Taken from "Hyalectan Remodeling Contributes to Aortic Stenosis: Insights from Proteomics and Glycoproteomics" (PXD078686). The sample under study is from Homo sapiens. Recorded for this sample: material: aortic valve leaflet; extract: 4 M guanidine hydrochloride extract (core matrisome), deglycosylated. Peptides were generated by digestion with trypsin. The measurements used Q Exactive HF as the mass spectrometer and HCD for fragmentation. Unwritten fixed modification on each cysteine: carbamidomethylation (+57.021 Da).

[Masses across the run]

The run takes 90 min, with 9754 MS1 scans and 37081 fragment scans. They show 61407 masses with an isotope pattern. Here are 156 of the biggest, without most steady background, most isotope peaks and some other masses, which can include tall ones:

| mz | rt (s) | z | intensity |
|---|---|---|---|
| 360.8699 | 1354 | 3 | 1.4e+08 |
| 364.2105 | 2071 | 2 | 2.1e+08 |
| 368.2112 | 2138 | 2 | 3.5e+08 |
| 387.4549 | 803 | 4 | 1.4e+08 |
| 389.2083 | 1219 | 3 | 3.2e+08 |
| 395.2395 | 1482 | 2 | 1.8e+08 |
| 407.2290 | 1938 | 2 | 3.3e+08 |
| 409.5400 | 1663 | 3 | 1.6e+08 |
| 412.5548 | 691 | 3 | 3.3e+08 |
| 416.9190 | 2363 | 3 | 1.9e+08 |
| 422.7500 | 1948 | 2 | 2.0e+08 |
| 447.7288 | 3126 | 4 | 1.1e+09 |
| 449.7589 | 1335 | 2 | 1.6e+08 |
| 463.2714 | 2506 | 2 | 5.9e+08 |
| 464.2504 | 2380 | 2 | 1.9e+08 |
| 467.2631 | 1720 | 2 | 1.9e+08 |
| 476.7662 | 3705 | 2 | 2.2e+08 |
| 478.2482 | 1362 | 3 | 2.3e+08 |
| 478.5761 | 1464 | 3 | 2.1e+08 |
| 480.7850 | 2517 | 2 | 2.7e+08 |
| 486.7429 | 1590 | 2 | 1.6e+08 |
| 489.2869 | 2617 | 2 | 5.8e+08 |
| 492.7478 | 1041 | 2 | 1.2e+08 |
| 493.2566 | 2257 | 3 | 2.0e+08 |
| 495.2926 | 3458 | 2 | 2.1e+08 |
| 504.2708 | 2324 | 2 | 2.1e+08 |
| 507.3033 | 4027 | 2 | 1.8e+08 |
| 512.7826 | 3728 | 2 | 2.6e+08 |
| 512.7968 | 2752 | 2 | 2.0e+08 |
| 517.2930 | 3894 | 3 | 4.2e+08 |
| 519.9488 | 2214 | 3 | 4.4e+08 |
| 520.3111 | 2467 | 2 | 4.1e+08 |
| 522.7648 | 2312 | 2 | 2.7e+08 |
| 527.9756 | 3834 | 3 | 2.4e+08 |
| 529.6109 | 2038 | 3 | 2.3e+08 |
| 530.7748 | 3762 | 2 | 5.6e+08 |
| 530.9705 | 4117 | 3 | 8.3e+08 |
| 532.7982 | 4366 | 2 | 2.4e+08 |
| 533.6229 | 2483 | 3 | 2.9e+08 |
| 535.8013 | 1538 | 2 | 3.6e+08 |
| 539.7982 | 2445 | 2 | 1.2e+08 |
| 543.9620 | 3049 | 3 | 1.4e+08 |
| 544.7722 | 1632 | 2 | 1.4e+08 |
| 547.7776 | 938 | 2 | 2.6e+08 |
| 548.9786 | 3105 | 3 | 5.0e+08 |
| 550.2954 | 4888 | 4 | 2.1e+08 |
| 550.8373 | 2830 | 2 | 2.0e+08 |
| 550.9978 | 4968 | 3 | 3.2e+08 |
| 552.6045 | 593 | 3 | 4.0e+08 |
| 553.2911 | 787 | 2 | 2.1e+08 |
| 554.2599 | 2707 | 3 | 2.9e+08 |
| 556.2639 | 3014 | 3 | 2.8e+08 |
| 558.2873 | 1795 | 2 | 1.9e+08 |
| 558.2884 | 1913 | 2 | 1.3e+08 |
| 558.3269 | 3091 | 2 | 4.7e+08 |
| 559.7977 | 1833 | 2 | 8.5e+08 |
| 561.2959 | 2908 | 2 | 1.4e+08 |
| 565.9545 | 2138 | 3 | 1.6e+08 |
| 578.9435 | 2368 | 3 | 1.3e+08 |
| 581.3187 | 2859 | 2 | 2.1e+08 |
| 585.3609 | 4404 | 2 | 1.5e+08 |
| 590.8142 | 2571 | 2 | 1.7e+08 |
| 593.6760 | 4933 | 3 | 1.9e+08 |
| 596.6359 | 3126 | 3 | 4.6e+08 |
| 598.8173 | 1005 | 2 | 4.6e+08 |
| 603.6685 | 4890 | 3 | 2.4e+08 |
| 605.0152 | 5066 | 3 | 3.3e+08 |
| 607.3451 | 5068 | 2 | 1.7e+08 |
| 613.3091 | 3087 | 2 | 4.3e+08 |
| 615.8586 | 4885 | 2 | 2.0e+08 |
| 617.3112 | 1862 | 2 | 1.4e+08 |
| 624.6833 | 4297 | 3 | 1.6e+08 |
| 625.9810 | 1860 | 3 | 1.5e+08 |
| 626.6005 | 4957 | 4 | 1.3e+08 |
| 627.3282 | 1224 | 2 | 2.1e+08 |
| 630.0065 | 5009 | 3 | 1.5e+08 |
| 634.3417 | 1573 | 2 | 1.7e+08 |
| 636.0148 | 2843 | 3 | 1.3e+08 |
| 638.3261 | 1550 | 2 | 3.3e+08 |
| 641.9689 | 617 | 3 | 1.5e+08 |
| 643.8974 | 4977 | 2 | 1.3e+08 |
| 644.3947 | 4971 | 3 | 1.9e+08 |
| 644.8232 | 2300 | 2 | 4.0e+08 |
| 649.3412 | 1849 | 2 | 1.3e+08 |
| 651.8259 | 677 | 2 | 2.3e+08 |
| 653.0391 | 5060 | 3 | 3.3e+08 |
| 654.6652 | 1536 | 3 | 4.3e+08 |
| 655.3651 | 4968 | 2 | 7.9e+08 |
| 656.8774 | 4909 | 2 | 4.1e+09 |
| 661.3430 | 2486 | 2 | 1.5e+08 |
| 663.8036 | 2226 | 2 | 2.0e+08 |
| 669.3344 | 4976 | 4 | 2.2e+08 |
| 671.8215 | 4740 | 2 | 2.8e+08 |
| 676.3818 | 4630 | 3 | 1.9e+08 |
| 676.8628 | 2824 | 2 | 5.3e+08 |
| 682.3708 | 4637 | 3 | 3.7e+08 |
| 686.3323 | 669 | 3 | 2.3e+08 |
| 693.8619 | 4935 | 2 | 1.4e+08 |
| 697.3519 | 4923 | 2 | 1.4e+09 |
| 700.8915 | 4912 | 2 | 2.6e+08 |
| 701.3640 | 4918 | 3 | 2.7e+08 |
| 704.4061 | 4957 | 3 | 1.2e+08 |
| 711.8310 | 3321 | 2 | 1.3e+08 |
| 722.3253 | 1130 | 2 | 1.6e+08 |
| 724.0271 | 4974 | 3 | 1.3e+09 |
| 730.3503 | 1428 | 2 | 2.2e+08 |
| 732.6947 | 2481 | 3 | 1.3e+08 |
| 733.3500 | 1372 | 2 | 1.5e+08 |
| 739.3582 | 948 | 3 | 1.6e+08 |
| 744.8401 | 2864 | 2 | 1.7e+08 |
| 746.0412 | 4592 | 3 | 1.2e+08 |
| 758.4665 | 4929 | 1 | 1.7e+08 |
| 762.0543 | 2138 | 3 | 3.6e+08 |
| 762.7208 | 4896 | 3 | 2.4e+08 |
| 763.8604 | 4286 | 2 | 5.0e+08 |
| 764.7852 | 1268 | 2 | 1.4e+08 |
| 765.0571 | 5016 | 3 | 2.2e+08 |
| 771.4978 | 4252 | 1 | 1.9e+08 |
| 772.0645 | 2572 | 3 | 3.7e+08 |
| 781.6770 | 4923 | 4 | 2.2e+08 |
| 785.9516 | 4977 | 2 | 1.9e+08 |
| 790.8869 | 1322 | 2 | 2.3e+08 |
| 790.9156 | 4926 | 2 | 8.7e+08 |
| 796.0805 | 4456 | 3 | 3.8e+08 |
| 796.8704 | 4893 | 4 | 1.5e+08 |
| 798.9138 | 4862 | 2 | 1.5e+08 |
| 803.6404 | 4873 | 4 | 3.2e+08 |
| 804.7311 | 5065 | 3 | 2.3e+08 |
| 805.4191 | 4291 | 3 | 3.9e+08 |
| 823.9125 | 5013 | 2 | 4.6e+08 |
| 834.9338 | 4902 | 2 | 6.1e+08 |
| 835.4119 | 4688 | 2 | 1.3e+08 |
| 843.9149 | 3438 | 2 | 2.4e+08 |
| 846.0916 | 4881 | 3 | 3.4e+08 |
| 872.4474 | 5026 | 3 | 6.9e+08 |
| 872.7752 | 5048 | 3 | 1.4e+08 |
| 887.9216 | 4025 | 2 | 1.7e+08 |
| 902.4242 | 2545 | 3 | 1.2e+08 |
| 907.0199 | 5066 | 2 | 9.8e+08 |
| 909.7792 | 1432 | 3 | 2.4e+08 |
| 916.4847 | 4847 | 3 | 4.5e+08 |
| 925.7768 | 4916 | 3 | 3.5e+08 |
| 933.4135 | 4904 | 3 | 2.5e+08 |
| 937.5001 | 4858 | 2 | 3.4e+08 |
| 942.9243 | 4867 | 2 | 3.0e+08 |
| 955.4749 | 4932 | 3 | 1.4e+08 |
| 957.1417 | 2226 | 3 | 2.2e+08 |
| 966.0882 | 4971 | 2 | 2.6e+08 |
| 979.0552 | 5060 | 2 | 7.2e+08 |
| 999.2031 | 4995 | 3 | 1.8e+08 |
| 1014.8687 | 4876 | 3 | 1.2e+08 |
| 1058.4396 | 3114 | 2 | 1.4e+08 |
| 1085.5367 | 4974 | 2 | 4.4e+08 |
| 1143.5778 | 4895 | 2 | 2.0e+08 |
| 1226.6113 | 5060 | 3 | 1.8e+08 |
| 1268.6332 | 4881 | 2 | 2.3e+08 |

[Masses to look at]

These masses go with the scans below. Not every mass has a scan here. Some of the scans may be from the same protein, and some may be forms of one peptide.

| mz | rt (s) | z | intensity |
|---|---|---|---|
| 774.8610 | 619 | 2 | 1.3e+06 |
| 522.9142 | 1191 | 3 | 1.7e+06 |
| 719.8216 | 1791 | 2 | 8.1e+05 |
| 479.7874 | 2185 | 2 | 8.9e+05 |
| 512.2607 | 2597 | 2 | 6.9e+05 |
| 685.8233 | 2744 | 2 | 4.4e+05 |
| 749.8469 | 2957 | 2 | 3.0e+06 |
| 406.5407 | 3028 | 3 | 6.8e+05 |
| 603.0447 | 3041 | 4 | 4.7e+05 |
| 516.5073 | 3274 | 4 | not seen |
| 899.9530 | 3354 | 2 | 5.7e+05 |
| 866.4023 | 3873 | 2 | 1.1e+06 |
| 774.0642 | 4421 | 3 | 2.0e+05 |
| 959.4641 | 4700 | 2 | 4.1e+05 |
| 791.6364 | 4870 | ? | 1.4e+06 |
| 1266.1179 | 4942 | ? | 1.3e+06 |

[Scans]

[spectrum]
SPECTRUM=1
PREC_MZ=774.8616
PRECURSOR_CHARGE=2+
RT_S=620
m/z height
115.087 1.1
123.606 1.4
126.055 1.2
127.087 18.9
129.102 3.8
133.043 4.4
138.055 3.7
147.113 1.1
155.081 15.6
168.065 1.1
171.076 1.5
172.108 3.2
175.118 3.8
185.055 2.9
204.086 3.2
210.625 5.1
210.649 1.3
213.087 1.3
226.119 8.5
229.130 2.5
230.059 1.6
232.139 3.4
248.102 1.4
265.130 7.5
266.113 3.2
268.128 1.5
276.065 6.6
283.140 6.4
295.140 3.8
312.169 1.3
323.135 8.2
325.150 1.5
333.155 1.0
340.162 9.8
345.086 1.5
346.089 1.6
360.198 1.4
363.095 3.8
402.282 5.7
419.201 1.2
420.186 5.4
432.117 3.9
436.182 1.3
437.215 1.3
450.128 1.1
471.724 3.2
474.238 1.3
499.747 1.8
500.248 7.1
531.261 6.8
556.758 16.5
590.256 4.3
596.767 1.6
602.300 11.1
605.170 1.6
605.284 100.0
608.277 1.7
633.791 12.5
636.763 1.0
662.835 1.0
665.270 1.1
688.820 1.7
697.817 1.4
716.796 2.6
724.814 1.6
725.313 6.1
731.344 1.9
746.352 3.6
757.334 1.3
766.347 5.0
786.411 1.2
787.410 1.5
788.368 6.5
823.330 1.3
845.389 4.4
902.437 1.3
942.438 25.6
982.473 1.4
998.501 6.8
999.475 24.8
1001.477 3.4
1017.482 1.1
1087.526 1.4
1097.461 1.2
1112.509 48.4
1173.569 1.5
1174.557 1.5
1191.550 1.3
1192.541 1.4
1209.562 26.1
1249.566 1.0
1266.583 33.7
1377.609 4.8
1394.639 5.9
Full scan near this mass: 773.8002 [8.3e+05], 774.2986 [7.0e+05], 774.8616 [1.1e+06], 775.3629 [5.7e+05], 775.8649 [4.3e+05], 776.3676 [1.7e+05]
Assigned peaks: y13 2+ 605.284 | y12 1112.509 | y14 1266.583 | y13 1209.562 | y10 942.438 | a2 127.087 | y12 2+ 556.758 | b2 155.081 | y14 2+ 633.791 | y6 602.300 | b4 340.162 | int PQ 226.119 | b4-NH3 323.135 | b3-H2O 265.130 | y5 531.261 | y8 788.368 | b3 283.140 | y15 1394.639 | b5-NH3 420.186 | parent-NH3 2+ 766.347 | y15-NH3 1377.609 | y9 845.389 | b7-NH3 590.256 | y1 175.118 | y16 2+ 746.352 | y2 232.139 | b3-NH3 266.113 | y10 2+ 471.724 | y7 731.344 | y15-H2O 2+ 688.820 | y13-NH3 2+ 596.767 | int GPP[Oxidation] 268.128 | int GPP[Oxidation]G 325.150 | int P[Oxidation]G 171.076 | y15 2+ 697.817 | y13-NH3 1192.541 | y3 360.198 | b5 437.215 | y4 474.238 | a4 312.169 | y13-H2O 1191.550 | b5-H2O 419.201 | y14-NH3 1249.566
Putative peptide: GPQGPP[Oxidation]GPGGEAGNQGR, likely
Source protein: Collagen alpha-6(VI) chain (COL6A6, A6NMZ7), if the peptide is right

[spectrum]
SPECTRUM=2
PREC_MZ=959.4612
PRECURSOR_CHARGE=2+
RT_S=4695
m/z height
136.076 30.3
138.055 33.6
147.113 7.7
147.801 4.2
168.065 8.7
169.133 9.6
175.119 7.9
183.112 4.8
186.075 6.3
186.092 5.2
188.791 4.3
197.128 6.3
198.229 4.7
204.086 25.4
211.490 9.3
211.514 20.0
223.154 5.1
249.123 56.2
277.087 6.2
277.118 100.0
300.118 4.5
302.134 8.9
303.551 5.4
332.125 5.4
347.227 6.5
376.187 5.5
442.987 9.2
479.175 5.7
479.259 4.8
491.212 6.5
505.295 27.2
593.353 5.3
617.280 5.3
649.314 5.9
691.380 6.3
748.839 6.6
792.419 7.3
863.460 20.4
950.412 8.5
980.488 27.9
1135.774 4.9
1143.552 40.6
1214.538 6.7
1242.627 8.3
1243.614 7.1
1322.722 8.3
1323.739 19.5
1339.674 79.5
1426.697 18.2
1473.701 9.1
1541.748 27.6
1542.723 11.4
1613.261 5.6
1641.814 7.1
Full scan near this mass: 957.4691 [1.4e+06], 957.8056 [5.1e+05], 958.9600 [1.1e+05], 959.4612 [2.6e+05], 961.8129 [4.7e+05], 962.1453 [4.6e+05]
Assigned peaks: no ion series assigned
Putative peptide: no peptide assigned

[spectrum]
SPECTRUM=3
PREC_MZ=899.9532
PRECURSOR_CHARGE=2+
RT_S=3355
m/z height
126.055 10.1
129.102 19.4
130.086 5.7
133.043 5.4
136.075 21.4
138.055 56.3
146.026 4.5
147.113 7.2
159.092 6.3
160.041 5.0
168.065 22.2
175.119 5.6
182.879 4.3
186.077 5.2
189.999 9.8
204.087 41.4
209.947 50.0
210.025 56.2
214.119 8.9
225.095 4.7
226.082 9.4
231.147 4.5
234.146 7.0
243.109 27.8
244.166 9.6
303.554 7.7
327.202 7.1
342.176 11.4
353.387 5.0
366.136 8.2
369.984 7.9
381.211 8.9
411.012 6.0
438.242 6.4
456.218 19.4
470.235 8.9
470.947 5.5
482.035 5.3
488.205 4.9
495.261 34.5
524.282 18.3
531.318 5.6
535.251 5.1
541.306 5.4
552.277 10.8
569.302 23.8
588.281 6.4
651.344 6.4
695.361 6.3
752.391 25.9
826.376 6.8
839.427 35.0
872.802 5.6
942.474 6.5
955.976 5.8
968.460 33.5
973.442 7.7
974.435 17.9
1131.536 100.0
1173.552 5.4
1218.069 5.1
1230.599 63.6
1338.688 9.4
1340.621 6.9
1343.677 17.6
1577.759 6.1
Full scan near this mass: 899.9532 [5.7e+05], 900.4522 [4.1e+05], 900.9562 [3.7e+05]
Assigned peaks: y10 1131.536 | y11 1230.599 | y8 839.427 | y4 495.261 | y9 968.460 | int NQ 243.109 | y7 752.391 | b5 569.302 | imm Y 136.075 | y1-H2O 129.102 | b4 456.218 | y12 1343.677 | b3 342.176 | b5-NH3 552.277 | y3 381.211 | int NQNL 470.235 | b2 214.119 | y1 147.113 | int NLV 327.202 | y2 234.146 | b8-H2O 942.474 | b6-NH3 651.344 | y6 695.361 | y1-NH3 130.086 | a5 541.306 | b11-H2O 1173.552
Putative peptide: VNQNLVYESGSLNFSK, confident
Source protein: Apolipoprotein B-100 (APOB, P04114)

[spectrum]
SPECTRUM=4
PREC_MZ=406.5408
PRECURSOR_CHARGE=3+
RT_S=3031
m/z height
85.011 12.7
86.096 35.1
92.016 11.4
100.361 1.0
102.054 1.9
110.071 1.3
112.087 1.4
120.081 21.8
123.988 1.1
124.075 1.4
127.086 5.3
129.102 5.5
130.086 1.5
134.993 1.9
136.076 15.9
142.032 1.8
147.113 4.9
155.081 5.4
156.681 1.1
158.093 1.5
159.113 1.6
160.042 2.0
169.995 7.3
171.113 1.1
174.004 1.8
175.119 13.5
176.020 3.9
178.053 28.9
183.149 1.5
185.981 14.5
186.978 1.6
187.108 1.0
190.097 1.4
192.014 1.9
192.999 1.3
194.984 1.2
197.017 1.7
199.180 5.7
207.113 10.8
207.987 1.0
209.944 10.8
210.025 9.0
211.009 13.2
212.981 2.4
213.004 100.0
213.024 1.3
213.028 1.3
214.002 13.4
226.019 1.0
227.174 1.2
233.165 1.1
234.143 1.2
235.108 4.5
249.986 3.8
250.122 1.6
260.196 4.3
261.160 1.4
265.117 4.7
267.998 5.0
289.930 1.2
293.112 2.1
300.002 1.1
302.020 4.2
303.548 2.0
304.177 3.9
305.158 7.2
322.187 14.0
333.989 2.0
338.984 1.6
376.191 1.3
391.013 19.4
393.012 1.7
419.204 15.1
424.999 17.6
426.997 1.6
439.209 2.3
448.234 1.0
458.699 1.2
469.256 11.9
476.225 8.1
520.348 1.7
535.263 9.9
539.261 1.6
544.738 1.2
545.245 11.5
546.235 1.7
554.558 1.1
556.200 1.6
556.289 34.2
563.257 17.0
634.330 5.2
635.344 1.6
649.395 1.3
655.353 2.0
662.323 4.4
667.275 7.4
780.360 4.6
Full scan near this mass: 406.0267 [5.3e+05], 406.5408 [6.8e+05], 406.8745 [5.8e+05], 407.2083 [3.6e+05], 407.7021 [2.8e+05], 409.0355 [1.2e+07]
Assigned peaks: y4 556.289 | imm F 120.081 | b5 563.257 | b3 419.204 | y2 322.187 | y1 175.119 | y3 469.256 | b5-H2O 545.245 | a5 535.263 | b4 476.225 | y2-NH3 305.158 | a6 634.330 | b6 662.323 | b2 304.177 | y5 655.353 | b5-NH3 546.235 | y4-NH3 539.261 | y1-NH3 158.093 | imm R-NH3 112.087
Putative peptide: RFN[Deamidated]GSVSFFR, probable
Source protein: Microfibril-associated glycoprotein 4 (MFAP4, P55083)

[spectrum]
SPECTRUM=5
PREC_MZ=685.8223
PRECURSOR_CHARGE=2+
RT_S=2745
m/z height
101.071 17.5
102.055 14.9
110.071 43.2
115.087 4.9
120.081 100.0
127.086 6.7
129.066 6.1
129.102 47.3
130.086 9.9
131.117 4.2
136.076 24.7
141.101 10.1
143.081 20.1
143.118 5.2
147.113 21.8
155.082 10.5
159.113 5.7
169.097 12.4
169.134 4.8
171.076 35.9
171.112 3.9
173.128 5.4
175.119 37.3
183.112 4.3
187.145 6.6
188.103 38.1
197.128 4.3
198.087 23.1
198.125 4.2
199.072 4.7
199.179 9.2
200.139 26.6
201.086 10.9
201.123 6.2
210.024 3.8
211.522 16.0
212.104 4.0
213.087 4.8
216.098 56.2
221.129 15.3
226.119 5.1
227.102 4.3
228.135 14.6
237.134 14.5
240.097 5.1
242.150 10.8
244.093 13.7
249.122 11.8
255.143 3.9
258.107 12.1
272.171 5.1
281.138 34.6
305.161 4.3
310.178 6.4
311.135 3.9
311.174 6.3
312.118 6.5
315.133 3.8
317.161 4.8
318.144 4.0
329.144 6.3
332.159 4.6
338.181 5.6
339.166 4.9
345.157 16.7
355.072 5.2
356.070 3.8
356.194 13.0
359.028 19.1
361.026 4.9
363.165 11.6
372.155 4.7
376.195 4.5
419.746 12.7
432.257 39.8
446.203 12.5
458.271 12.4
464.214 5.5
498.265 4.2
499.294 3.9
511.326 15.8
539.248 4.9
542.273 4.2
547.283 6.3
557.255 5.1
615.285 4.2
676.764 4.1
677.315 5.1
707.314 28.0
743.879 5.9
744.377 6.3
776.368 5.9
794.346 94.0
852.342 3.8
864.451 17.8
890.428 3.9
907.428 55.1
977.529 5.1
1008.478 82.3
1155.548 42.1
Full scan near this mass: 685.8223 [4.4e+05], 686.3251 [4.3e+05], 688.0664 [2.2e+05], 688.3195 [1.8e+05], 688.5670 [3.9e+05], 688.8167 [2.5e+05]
Assigned peaks: imm F 120.081 | y7 794.346 | y9 1008.478 | b2 216.098 | y8 907.428 | y10 1155.548 | y4 432.257 | a2 188.103 | y1 175.119 | y6 707.314 | b2-H2O 198.087 | b3-H2O 345.157 | int TF-CO 221.129 | b4-H2O 446.203 | int TF 249.122 | b3 363.165 | y5 547.283 | int LS 201.123 | b4 464.214 | int LS-CO 173.128 | parent-NH3 2+ 677.315 | b2-NH3 199.072 | int LS-H2O 183.112
Putative peptide: NTFTLSCDGSLR, confident
Source protein: Apolipoprotein B-100 (APOB, P04114)

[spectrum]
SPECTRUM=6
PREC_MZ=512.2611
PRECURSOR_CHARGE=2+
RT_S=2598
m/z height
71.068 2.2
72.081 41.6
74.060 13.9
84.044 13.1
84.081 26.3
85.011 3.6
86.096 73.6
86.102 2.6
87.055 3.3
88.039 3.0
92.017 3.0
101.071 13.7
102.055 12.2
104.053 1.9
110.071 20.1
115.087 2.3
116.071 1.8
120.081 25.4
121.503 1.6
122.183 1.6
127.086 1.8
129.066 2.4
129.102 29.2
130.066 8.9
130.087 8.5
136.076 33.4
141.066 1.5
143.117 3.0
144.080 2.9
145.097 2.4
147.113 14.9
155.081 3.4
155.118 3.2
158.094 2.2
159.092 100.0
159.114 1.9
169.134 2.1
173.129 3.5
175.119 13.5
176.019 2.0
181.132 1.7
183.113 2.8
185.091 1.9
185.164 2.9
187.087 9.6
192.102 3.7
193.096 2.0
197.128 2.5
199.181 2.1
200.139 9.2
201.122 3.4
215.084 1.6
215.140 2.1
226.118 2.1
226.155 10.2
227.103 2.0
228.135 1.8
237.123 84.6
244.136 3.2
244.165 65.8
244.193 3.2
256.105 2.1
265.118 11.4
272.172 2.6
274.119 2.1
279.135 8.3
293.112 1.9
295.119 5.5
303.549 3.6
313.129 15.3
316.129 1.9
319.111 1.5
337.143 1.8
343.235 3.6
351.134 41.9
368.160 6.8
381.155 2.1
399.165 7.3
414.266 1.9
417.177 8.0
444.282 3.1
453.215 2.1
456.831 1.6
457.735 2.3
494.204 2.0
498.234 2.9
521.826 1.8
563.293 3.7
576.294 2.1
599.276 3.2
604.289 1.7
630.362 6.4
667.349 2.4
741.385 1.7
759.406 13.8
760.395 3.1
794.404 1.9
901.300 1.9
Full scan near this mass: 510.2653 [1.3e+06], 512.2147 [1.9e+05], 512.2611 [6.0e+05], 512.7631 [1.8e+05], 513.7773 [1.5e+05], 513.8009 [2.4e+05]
Assigned peaks: imm W 159.092 | a2 237.123 | y2 244.165 | imm V 72.081 | imm Y 136.076 | y1-H2O 129.102 | imm K-NH3 84.081 | y1 147.113 | a1 74.060 | y6 759.406 | imm E-H2O 84.044 | imm E 102.055 | b2 265.118 | y2-H2O 226.155 | y1-NH3 130.087 | int EWT 417.177 | int EWT-H2O 399.165 | y5 630.362 | y3 343.235 | int TV-CO 173.129 | int TV 201.122 | y4 444.282 | int TV-H2O 183.113 | int VP 197.128 | int VP-CO 169.134 | int EW 316.129 | int YE 293.112
Putative peptide: TYEWTVPK, confident
Source protein: Ceruloplasmin (CP, P00450)

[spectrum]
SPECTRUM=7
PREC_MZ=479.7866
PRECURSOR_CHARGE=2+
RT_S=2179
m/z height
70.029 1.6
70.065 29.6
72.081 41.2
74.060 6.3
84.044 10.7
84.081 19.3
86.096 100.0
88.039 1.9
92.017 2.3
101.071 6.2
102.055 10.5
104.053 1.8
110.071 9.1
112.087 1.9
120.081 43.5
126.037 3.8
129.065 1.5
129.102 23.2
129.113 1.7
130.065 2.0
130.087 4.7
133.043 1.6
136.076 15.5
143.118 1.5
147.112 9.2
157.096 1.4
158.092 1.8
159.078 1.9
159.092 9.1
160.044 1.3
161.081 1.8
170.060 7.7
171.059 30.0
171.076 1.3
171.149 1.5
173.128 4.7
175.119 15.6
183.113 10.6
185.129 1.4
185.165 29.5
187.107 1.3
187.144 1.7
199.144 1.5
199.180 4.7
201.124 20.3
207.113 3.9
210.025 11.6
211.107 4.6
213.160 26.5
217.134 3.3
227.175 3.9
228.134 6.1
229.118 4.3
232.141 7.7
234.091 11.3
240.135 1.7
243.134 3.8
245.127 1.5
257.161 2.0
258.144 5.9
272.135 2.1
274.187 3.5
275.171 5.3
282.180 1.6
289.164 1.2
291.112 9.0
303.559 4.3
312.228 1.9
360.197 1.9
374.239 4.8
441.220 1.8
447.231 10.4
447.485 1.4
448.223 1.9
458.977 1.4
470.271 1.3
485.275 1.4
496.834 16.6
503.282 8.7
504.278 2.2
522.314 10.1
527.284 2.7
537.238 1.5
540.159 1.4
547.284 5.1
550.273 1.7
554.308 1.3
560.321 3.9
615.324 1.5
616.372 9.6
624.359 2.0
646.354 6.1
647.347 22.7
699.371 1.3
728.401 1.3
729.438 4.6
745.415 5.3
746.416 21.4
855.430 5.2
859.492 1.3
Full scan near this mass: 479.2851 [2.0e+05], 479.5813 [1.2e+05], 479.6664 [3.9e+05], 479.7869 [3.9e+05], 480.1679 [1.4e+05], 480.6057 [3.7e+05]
Assigned peaks: imm L/I 86.096 | imm V 72.081 | a2 185.165 | b2 213.160 | y7 647.347 | y8 746.416 | y1 175.119 | y5 447.231 | y2 232.141 | y6 560.321 | y3-NH3 272.135 | y4 360.197 | imm R-NH3 112.087 | b3 312.228 | y1-NH3 158.092 | imm R 129.113 | y9 859.492 | y8-H2O 728.401 | y3 289.164
Putative peptide: VLVSLSAGGR, confident
Source protein: Annexin A4 (ANXA4, P09525)

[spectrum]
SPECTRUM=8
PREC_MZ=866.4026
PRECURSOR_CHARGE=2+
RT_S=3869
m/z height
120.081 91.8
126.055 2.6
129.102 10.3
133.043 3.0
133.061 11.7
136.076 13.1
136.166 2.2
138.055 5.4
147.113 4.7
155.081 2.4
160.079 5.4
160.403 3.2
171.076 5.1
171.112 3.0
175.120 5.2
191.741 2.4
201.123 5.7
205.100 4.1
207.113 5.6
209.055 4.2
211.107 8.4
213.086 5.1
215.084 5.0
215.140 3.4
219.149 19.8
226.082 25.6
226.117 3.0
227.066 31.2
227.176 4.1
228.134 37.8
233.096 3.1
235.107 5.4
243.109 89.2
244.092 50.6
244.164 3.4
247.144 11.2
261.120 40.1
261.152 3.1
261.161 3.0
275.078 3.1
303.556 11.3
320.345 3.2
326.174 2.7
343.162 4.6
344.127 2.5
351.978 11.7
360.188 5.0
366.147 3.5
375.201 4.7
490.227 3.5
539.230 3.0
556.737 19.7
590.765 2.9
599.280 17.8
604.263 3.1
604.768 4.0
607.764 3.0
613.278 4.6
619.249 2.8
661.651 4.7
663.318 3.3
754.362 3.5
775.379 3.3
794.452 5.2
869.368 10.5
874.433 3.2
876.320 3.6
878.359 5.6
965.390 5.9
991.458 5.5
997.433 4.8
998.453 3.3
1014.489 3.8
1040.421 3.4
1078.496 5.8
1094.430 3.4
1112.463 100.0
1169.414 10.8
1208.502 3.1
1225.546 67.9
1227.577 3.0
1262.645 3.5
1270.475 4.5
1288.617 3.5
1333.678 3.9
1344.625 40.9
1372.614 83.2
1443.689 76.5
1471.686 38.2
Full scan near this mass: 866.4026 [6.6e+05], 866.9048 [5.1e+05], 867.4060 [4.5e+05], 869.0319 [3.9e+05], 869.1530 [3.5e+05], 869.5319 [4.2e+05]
Assigned peaks: b9 1112.463 | imm F 120.081 | y2-H2O 243.109 | b11 1372.614 | a12 1443.689 | b10 1225.546 | y2-NH3 244.092 | a11 1344.625 | y2 261.120 | b12 1471.686 | int VQ 228.134 | int FV-CO 219.149 | b9 2+ 556.737 | y1 133.061 | int FV 247.144 | b7 869.368 | a2 207.113 | b2 235.107 | y3 360.188 | b8 997.433 | int FVQ 375.201 | y3-NH3 343.162 | b10 2+ 613.278 | b10-NH3 2+ 604.768 | y4-NH3 490.227 | int LF 261.161
Putative peptide: FSTFDRDQDLFVQN, confident
Source protein: Microfibril-associated glycoprotein 4 (MFAP4, P55083)

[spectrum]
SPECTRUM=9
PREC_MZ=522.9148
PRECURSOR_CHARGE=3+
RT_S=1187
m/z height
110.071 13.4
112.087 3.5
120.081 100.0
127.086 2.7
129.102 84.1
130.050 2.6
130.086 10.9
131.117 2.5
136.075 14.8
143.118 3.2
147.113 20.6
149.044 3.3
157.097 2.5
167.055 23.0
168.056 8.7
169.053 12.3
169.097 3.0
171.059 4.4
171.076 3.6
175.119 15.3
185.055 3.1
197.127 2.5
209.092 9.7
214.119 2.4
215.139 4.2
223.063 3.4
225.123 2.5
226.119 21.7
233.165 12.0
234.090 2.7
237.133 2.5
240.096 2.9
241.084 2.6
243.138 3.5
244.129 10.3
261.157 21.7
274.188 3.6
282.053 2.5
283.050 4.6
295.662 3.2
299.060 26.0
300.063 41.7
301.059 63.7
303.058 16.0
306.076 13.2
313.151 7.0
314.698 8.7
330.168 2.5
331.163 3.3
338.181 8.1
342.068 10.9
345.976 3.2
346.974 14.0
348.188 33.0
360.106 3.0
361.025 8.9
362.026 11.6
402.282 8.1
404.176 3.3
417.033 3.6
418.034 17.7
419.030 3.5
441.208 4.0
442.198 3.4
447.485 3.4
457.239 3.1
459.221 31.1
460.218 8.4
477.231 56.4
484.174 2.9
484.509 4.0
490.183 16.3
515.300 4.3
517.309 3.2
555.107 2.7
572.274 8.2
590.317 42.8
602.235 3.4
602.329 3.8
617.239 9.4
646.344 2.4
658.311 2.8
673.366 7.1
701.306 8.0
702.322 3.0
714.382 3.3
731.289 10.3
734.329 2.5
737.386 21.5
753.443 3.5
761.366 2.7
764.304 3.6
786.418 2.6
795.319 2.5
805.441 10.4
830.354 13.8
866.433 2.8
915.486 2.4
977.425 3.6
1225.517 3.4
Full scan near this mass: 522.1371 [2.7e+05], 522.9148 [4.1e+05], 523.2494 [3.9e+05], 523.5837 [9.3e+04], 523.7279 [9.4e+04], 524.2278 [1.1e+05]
Assigned peaks: imm F 120.081 | y1-H2O 129.102 | y4 477.231 | y5 590.317 | y3 348.188 | y4-H2O 459.221 | y2 261.157 | y6 737.386 | y1 147.113 | b7 830.354 | y1-NH3 130.086 | y2-NH3 244.129 | b5 572.274 | b6 701.306 | b8 977.425 | y10 1225.517 | y3-NH3 331.163 | y5 2+ 295.662 | b4 457.239 | int DDE 360.106 | y7 866.433 | int IES 330.168 | y12 2+ 734.329 | b2 214.119
Putative peptide: VNKDDEEFIESNK, confident
Source protein: Ceruloplasmin (CP, P00450)

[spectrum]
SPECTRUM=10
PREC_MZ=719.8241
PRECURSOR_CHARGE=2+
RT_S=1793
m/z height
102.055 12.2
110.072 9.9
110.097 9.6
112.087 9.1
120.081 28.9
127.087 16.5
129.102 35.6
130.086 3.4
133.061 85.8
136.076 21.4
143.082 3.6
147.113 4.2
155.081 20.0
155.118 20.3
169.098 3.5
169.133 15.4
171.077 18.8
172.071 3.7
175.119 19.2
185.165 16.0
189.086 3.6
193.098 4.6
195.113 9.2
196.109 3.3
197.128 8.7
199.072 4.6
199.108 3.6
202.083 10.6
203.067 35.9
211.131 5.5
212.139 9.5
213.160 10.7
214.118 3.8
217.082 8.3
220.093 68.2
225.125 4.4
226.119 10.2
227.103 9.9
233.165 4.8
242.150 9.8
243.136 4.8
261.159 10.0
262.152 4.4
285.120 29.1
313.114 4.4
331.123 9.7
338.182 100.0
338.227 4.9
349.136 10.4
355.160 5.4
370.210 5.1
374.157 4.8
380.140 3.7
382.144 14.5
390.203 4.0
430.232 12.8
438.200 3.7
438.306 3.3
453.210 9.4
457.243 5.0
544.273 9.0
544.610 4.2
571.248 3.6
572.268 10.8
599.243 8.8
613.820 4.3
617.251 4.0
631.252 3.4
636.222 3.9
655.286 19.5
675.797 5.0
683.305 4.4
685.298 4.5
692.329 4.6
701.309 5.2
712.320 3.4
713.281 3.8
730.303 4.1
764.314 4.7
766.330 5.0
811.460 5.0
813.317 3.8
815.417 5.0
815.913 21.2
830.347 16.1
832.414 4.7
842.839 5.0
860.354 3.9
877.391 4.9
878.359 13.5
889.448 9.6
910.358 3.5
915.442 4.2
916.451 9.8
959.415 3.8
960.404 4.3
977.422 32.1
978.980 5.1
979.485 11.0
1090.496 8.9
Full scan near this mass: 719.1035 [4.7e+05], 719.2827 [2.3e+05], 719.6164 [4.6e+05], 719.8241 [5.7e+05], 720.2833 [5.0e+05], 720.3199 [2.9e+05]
Relative to scan 9, this peptide measures about 128.09 Da lighter. Shared peaks include scan 9's b2, b4, b5, b6, b7 and b8. Moved by the same mass: that scan's y3 to 220.093 (y2 here), y4 to 349.136 (y3 here).
Assigned peaks: y1 133.061 | y2 220.093 | y2-NH3 203.067 | b8 977.422 | imm F 120.081 | b7 830.347 | imm E 102.055 | b5 572.268 | y2-H2O 202.083 | y3 349.136 | y3-H2O 331.123 | a5 544.273 | b9 1090.496 | b6 701.309 | b4 457.243 | b6-H2O 683.305 | b8-NH3 960.404 | int EFI 390.203 | b2 214.118 | b8-H2O 959.415 | b2-H2O 196.109
Putative peptide: VNKDDEEFIESN, confident
Source protein: Ceruloplasmin (CP, P00450)

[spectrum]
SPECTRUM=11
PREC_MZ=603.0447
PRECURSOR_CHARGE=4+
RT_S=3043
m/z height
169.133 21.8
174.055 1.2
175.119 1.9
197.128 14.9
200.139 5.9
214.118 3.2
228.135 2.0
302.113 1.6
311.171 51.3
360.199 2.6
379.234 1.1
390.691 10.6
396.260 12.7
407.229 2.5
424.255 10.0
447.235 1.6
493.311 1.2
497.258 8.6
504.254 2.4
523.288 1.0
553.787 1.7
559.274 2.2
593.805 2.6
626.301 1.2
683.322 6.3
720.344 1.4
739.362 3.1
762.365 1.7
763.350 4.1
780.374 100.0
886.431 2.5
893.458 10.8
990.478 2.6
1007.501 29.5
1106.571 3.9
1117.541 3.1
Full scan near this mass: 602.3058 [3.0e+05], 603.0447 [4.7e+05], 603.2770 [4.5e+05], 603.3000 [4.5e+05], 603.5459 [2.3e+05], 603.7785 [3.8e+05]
Assigned peaks: no ion series assigned
Putative peptide: not identified

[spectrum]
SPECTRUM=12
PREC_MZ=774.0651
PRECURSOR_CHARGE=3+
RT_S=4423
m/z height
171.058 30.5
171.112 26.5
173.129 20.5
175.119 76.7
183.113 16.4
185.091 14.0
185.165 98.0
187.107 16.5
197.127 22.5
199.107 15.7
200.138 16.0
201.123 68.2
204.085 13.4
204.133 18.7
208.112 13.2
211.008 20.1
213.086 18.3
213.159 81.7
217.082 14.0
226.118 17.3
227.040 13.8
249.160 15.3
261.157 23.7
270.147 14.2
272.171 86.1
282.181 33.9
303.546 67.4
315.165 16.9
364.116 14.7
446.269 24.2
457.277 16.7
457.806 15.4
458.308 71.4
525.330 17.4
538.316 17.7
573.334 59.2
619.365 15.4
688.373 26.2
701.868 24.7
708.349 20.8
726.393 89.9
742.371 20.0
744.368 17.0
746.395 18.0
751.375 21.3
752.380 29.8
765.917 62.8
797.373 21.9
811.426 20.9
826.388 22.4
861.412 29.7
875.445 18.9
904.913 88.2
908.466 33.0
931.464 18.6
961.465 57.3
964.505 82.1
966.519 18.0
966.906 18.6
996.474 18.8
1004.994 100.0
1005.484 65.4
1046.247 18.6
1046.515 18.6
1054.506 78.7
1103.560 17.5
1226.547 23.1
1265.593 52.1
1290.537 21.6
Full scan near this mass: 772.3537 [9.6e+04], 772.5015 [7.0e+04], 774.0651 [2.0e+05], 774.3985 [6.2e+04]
Assigned peaks: y19 2+ 1004.994 | a2 185.165 | y17 2+ 904.913 | y8 964.505 | b2 213.159 | y20 2+ 1054.506 | y1 175.119 | y4 458.308 | int SL 201.123 | y5 573.334 | y18 2+ 961.465 | y11 1265.593 | y16 2+ 861.412 | y6 688.373 | y14 2+ 797.373 | b15-H2O 2+ 751.375 | int SL-CO 173.129 | y19-NH3 2+ 996.474 | int VS 187.107 | int SL-H2O 183.113
Putative peptide: VLVSLSAGGRDEGN[Deamidated]YLDDALVR, probable
Source protein: Annexin A4 (ANXA4, P09525)

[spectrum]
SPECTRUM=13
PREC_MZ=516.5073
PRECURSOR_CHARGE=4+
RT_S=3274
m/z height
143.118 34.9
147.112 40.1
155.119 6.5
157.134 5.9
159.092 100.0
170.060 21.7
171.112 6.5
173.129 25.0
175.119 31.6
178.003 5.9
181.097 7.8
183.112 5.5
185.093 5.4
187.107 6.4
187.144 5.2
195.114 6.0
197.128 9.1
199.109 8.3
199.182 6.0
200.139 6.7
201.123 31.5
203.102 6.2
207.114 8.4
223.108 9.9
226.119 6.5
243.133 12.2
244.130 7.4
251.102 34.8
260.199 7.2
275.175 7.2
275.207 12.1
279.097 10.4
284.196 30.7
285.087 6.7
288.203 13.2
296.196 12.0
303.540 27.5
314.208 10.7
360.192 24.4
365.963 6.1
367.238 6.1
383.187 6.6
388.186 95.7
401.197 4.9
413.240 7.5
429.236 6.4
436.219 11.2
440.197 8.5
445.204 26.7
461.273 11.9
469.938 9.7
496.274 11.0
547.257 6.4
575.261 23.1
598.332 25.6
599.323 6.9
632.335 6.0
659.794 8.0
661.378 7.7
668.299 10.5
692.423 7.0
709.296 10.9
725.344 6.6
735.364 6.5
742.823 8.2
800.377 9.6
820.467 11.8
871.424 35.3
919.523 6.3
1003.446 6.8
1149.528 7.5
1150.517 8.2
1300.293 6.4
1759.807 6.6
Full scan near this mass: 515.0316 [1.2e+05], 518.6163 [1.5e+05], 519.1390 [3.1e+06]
Assigned peaks: imm W 159.092 | y1 147.112 | y8 871.424 | a2 143.118 | b3 284.196 | y5 598.332 | y10 2+ 575.261 | y2 275.207 | y4 461.273 | y8 2+ 436.219 | y11 2+ 668.299 | y11-NH3 2+ 659.794 | int GIIE 413.240 | b2 171.112
Putative peptide: IGIIETTWDYASDHGEKK, confident
Source protein: Ceruloplasmin (CP, P00450)

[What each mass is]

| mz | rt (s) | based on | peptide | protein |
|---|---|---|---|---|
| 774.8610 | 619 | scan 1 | GPQGPP[Oxidation]GPGGEAGNQGR (uncertain) | COL6A6, if the peptide is right |
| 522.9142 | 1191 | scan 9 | VNKDDEEFIESNK | CP |
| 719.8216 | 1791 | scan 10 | VNKDDEEFIESN | CP |
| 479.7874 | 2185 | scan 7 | VLVSLSAGGR | ANXA4 |
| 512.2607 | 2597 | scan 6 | TYEWTVPK | CP |
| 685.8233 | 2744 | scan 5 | NTFTLSCDGSLR | APOB |
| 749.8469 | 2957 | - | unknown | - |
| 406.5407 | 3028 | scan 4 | RFN[Deamidated]GSVSFFR | MFAP4 |
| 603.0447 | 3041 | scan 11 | unknown | - |
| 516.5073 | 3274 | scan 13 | IGIIETTWDYASDHGEKK | CP |
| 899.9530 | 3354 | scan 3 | VNQNLVYESGSLNFSK | APOB |
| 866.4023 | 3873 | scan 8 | FSTFDRDQDLFVQN | MFAP4 |
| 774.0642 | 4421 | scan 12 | VLVSLSAGGRDEGN[Deamidated]YLDDALVR | ANXA4 |
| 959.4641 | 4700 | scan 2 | unknown | - |
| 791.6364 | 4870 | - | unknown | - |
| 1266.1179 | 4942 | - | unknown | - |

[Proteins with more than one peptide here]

- Scans 3 and 5: 2 peptides of Apolipoprotein B-100 (APOB, P04114). These scans cover residues 1416-1427 and 2970-2985 of its 4563 residues.
- Scans 4 and 8: 2 peptides of Microfibril-associated glycoprotein 4 (MFAP4, P55083). These scans cover residues 85-94 and 185-198 of its 255 residues.
- Scans 6, 9, 10 and 13: 4 peptides of Ceruloplasmin (CP, P00450). These scans cover residues 26-43, 516-523 and 945-957 of its 1065 residues.
- Scans 7 and 12: 2 peptides of Annexin A4 (ANXA4, P09525). These scans cover residues 151-172 of its 319 residues.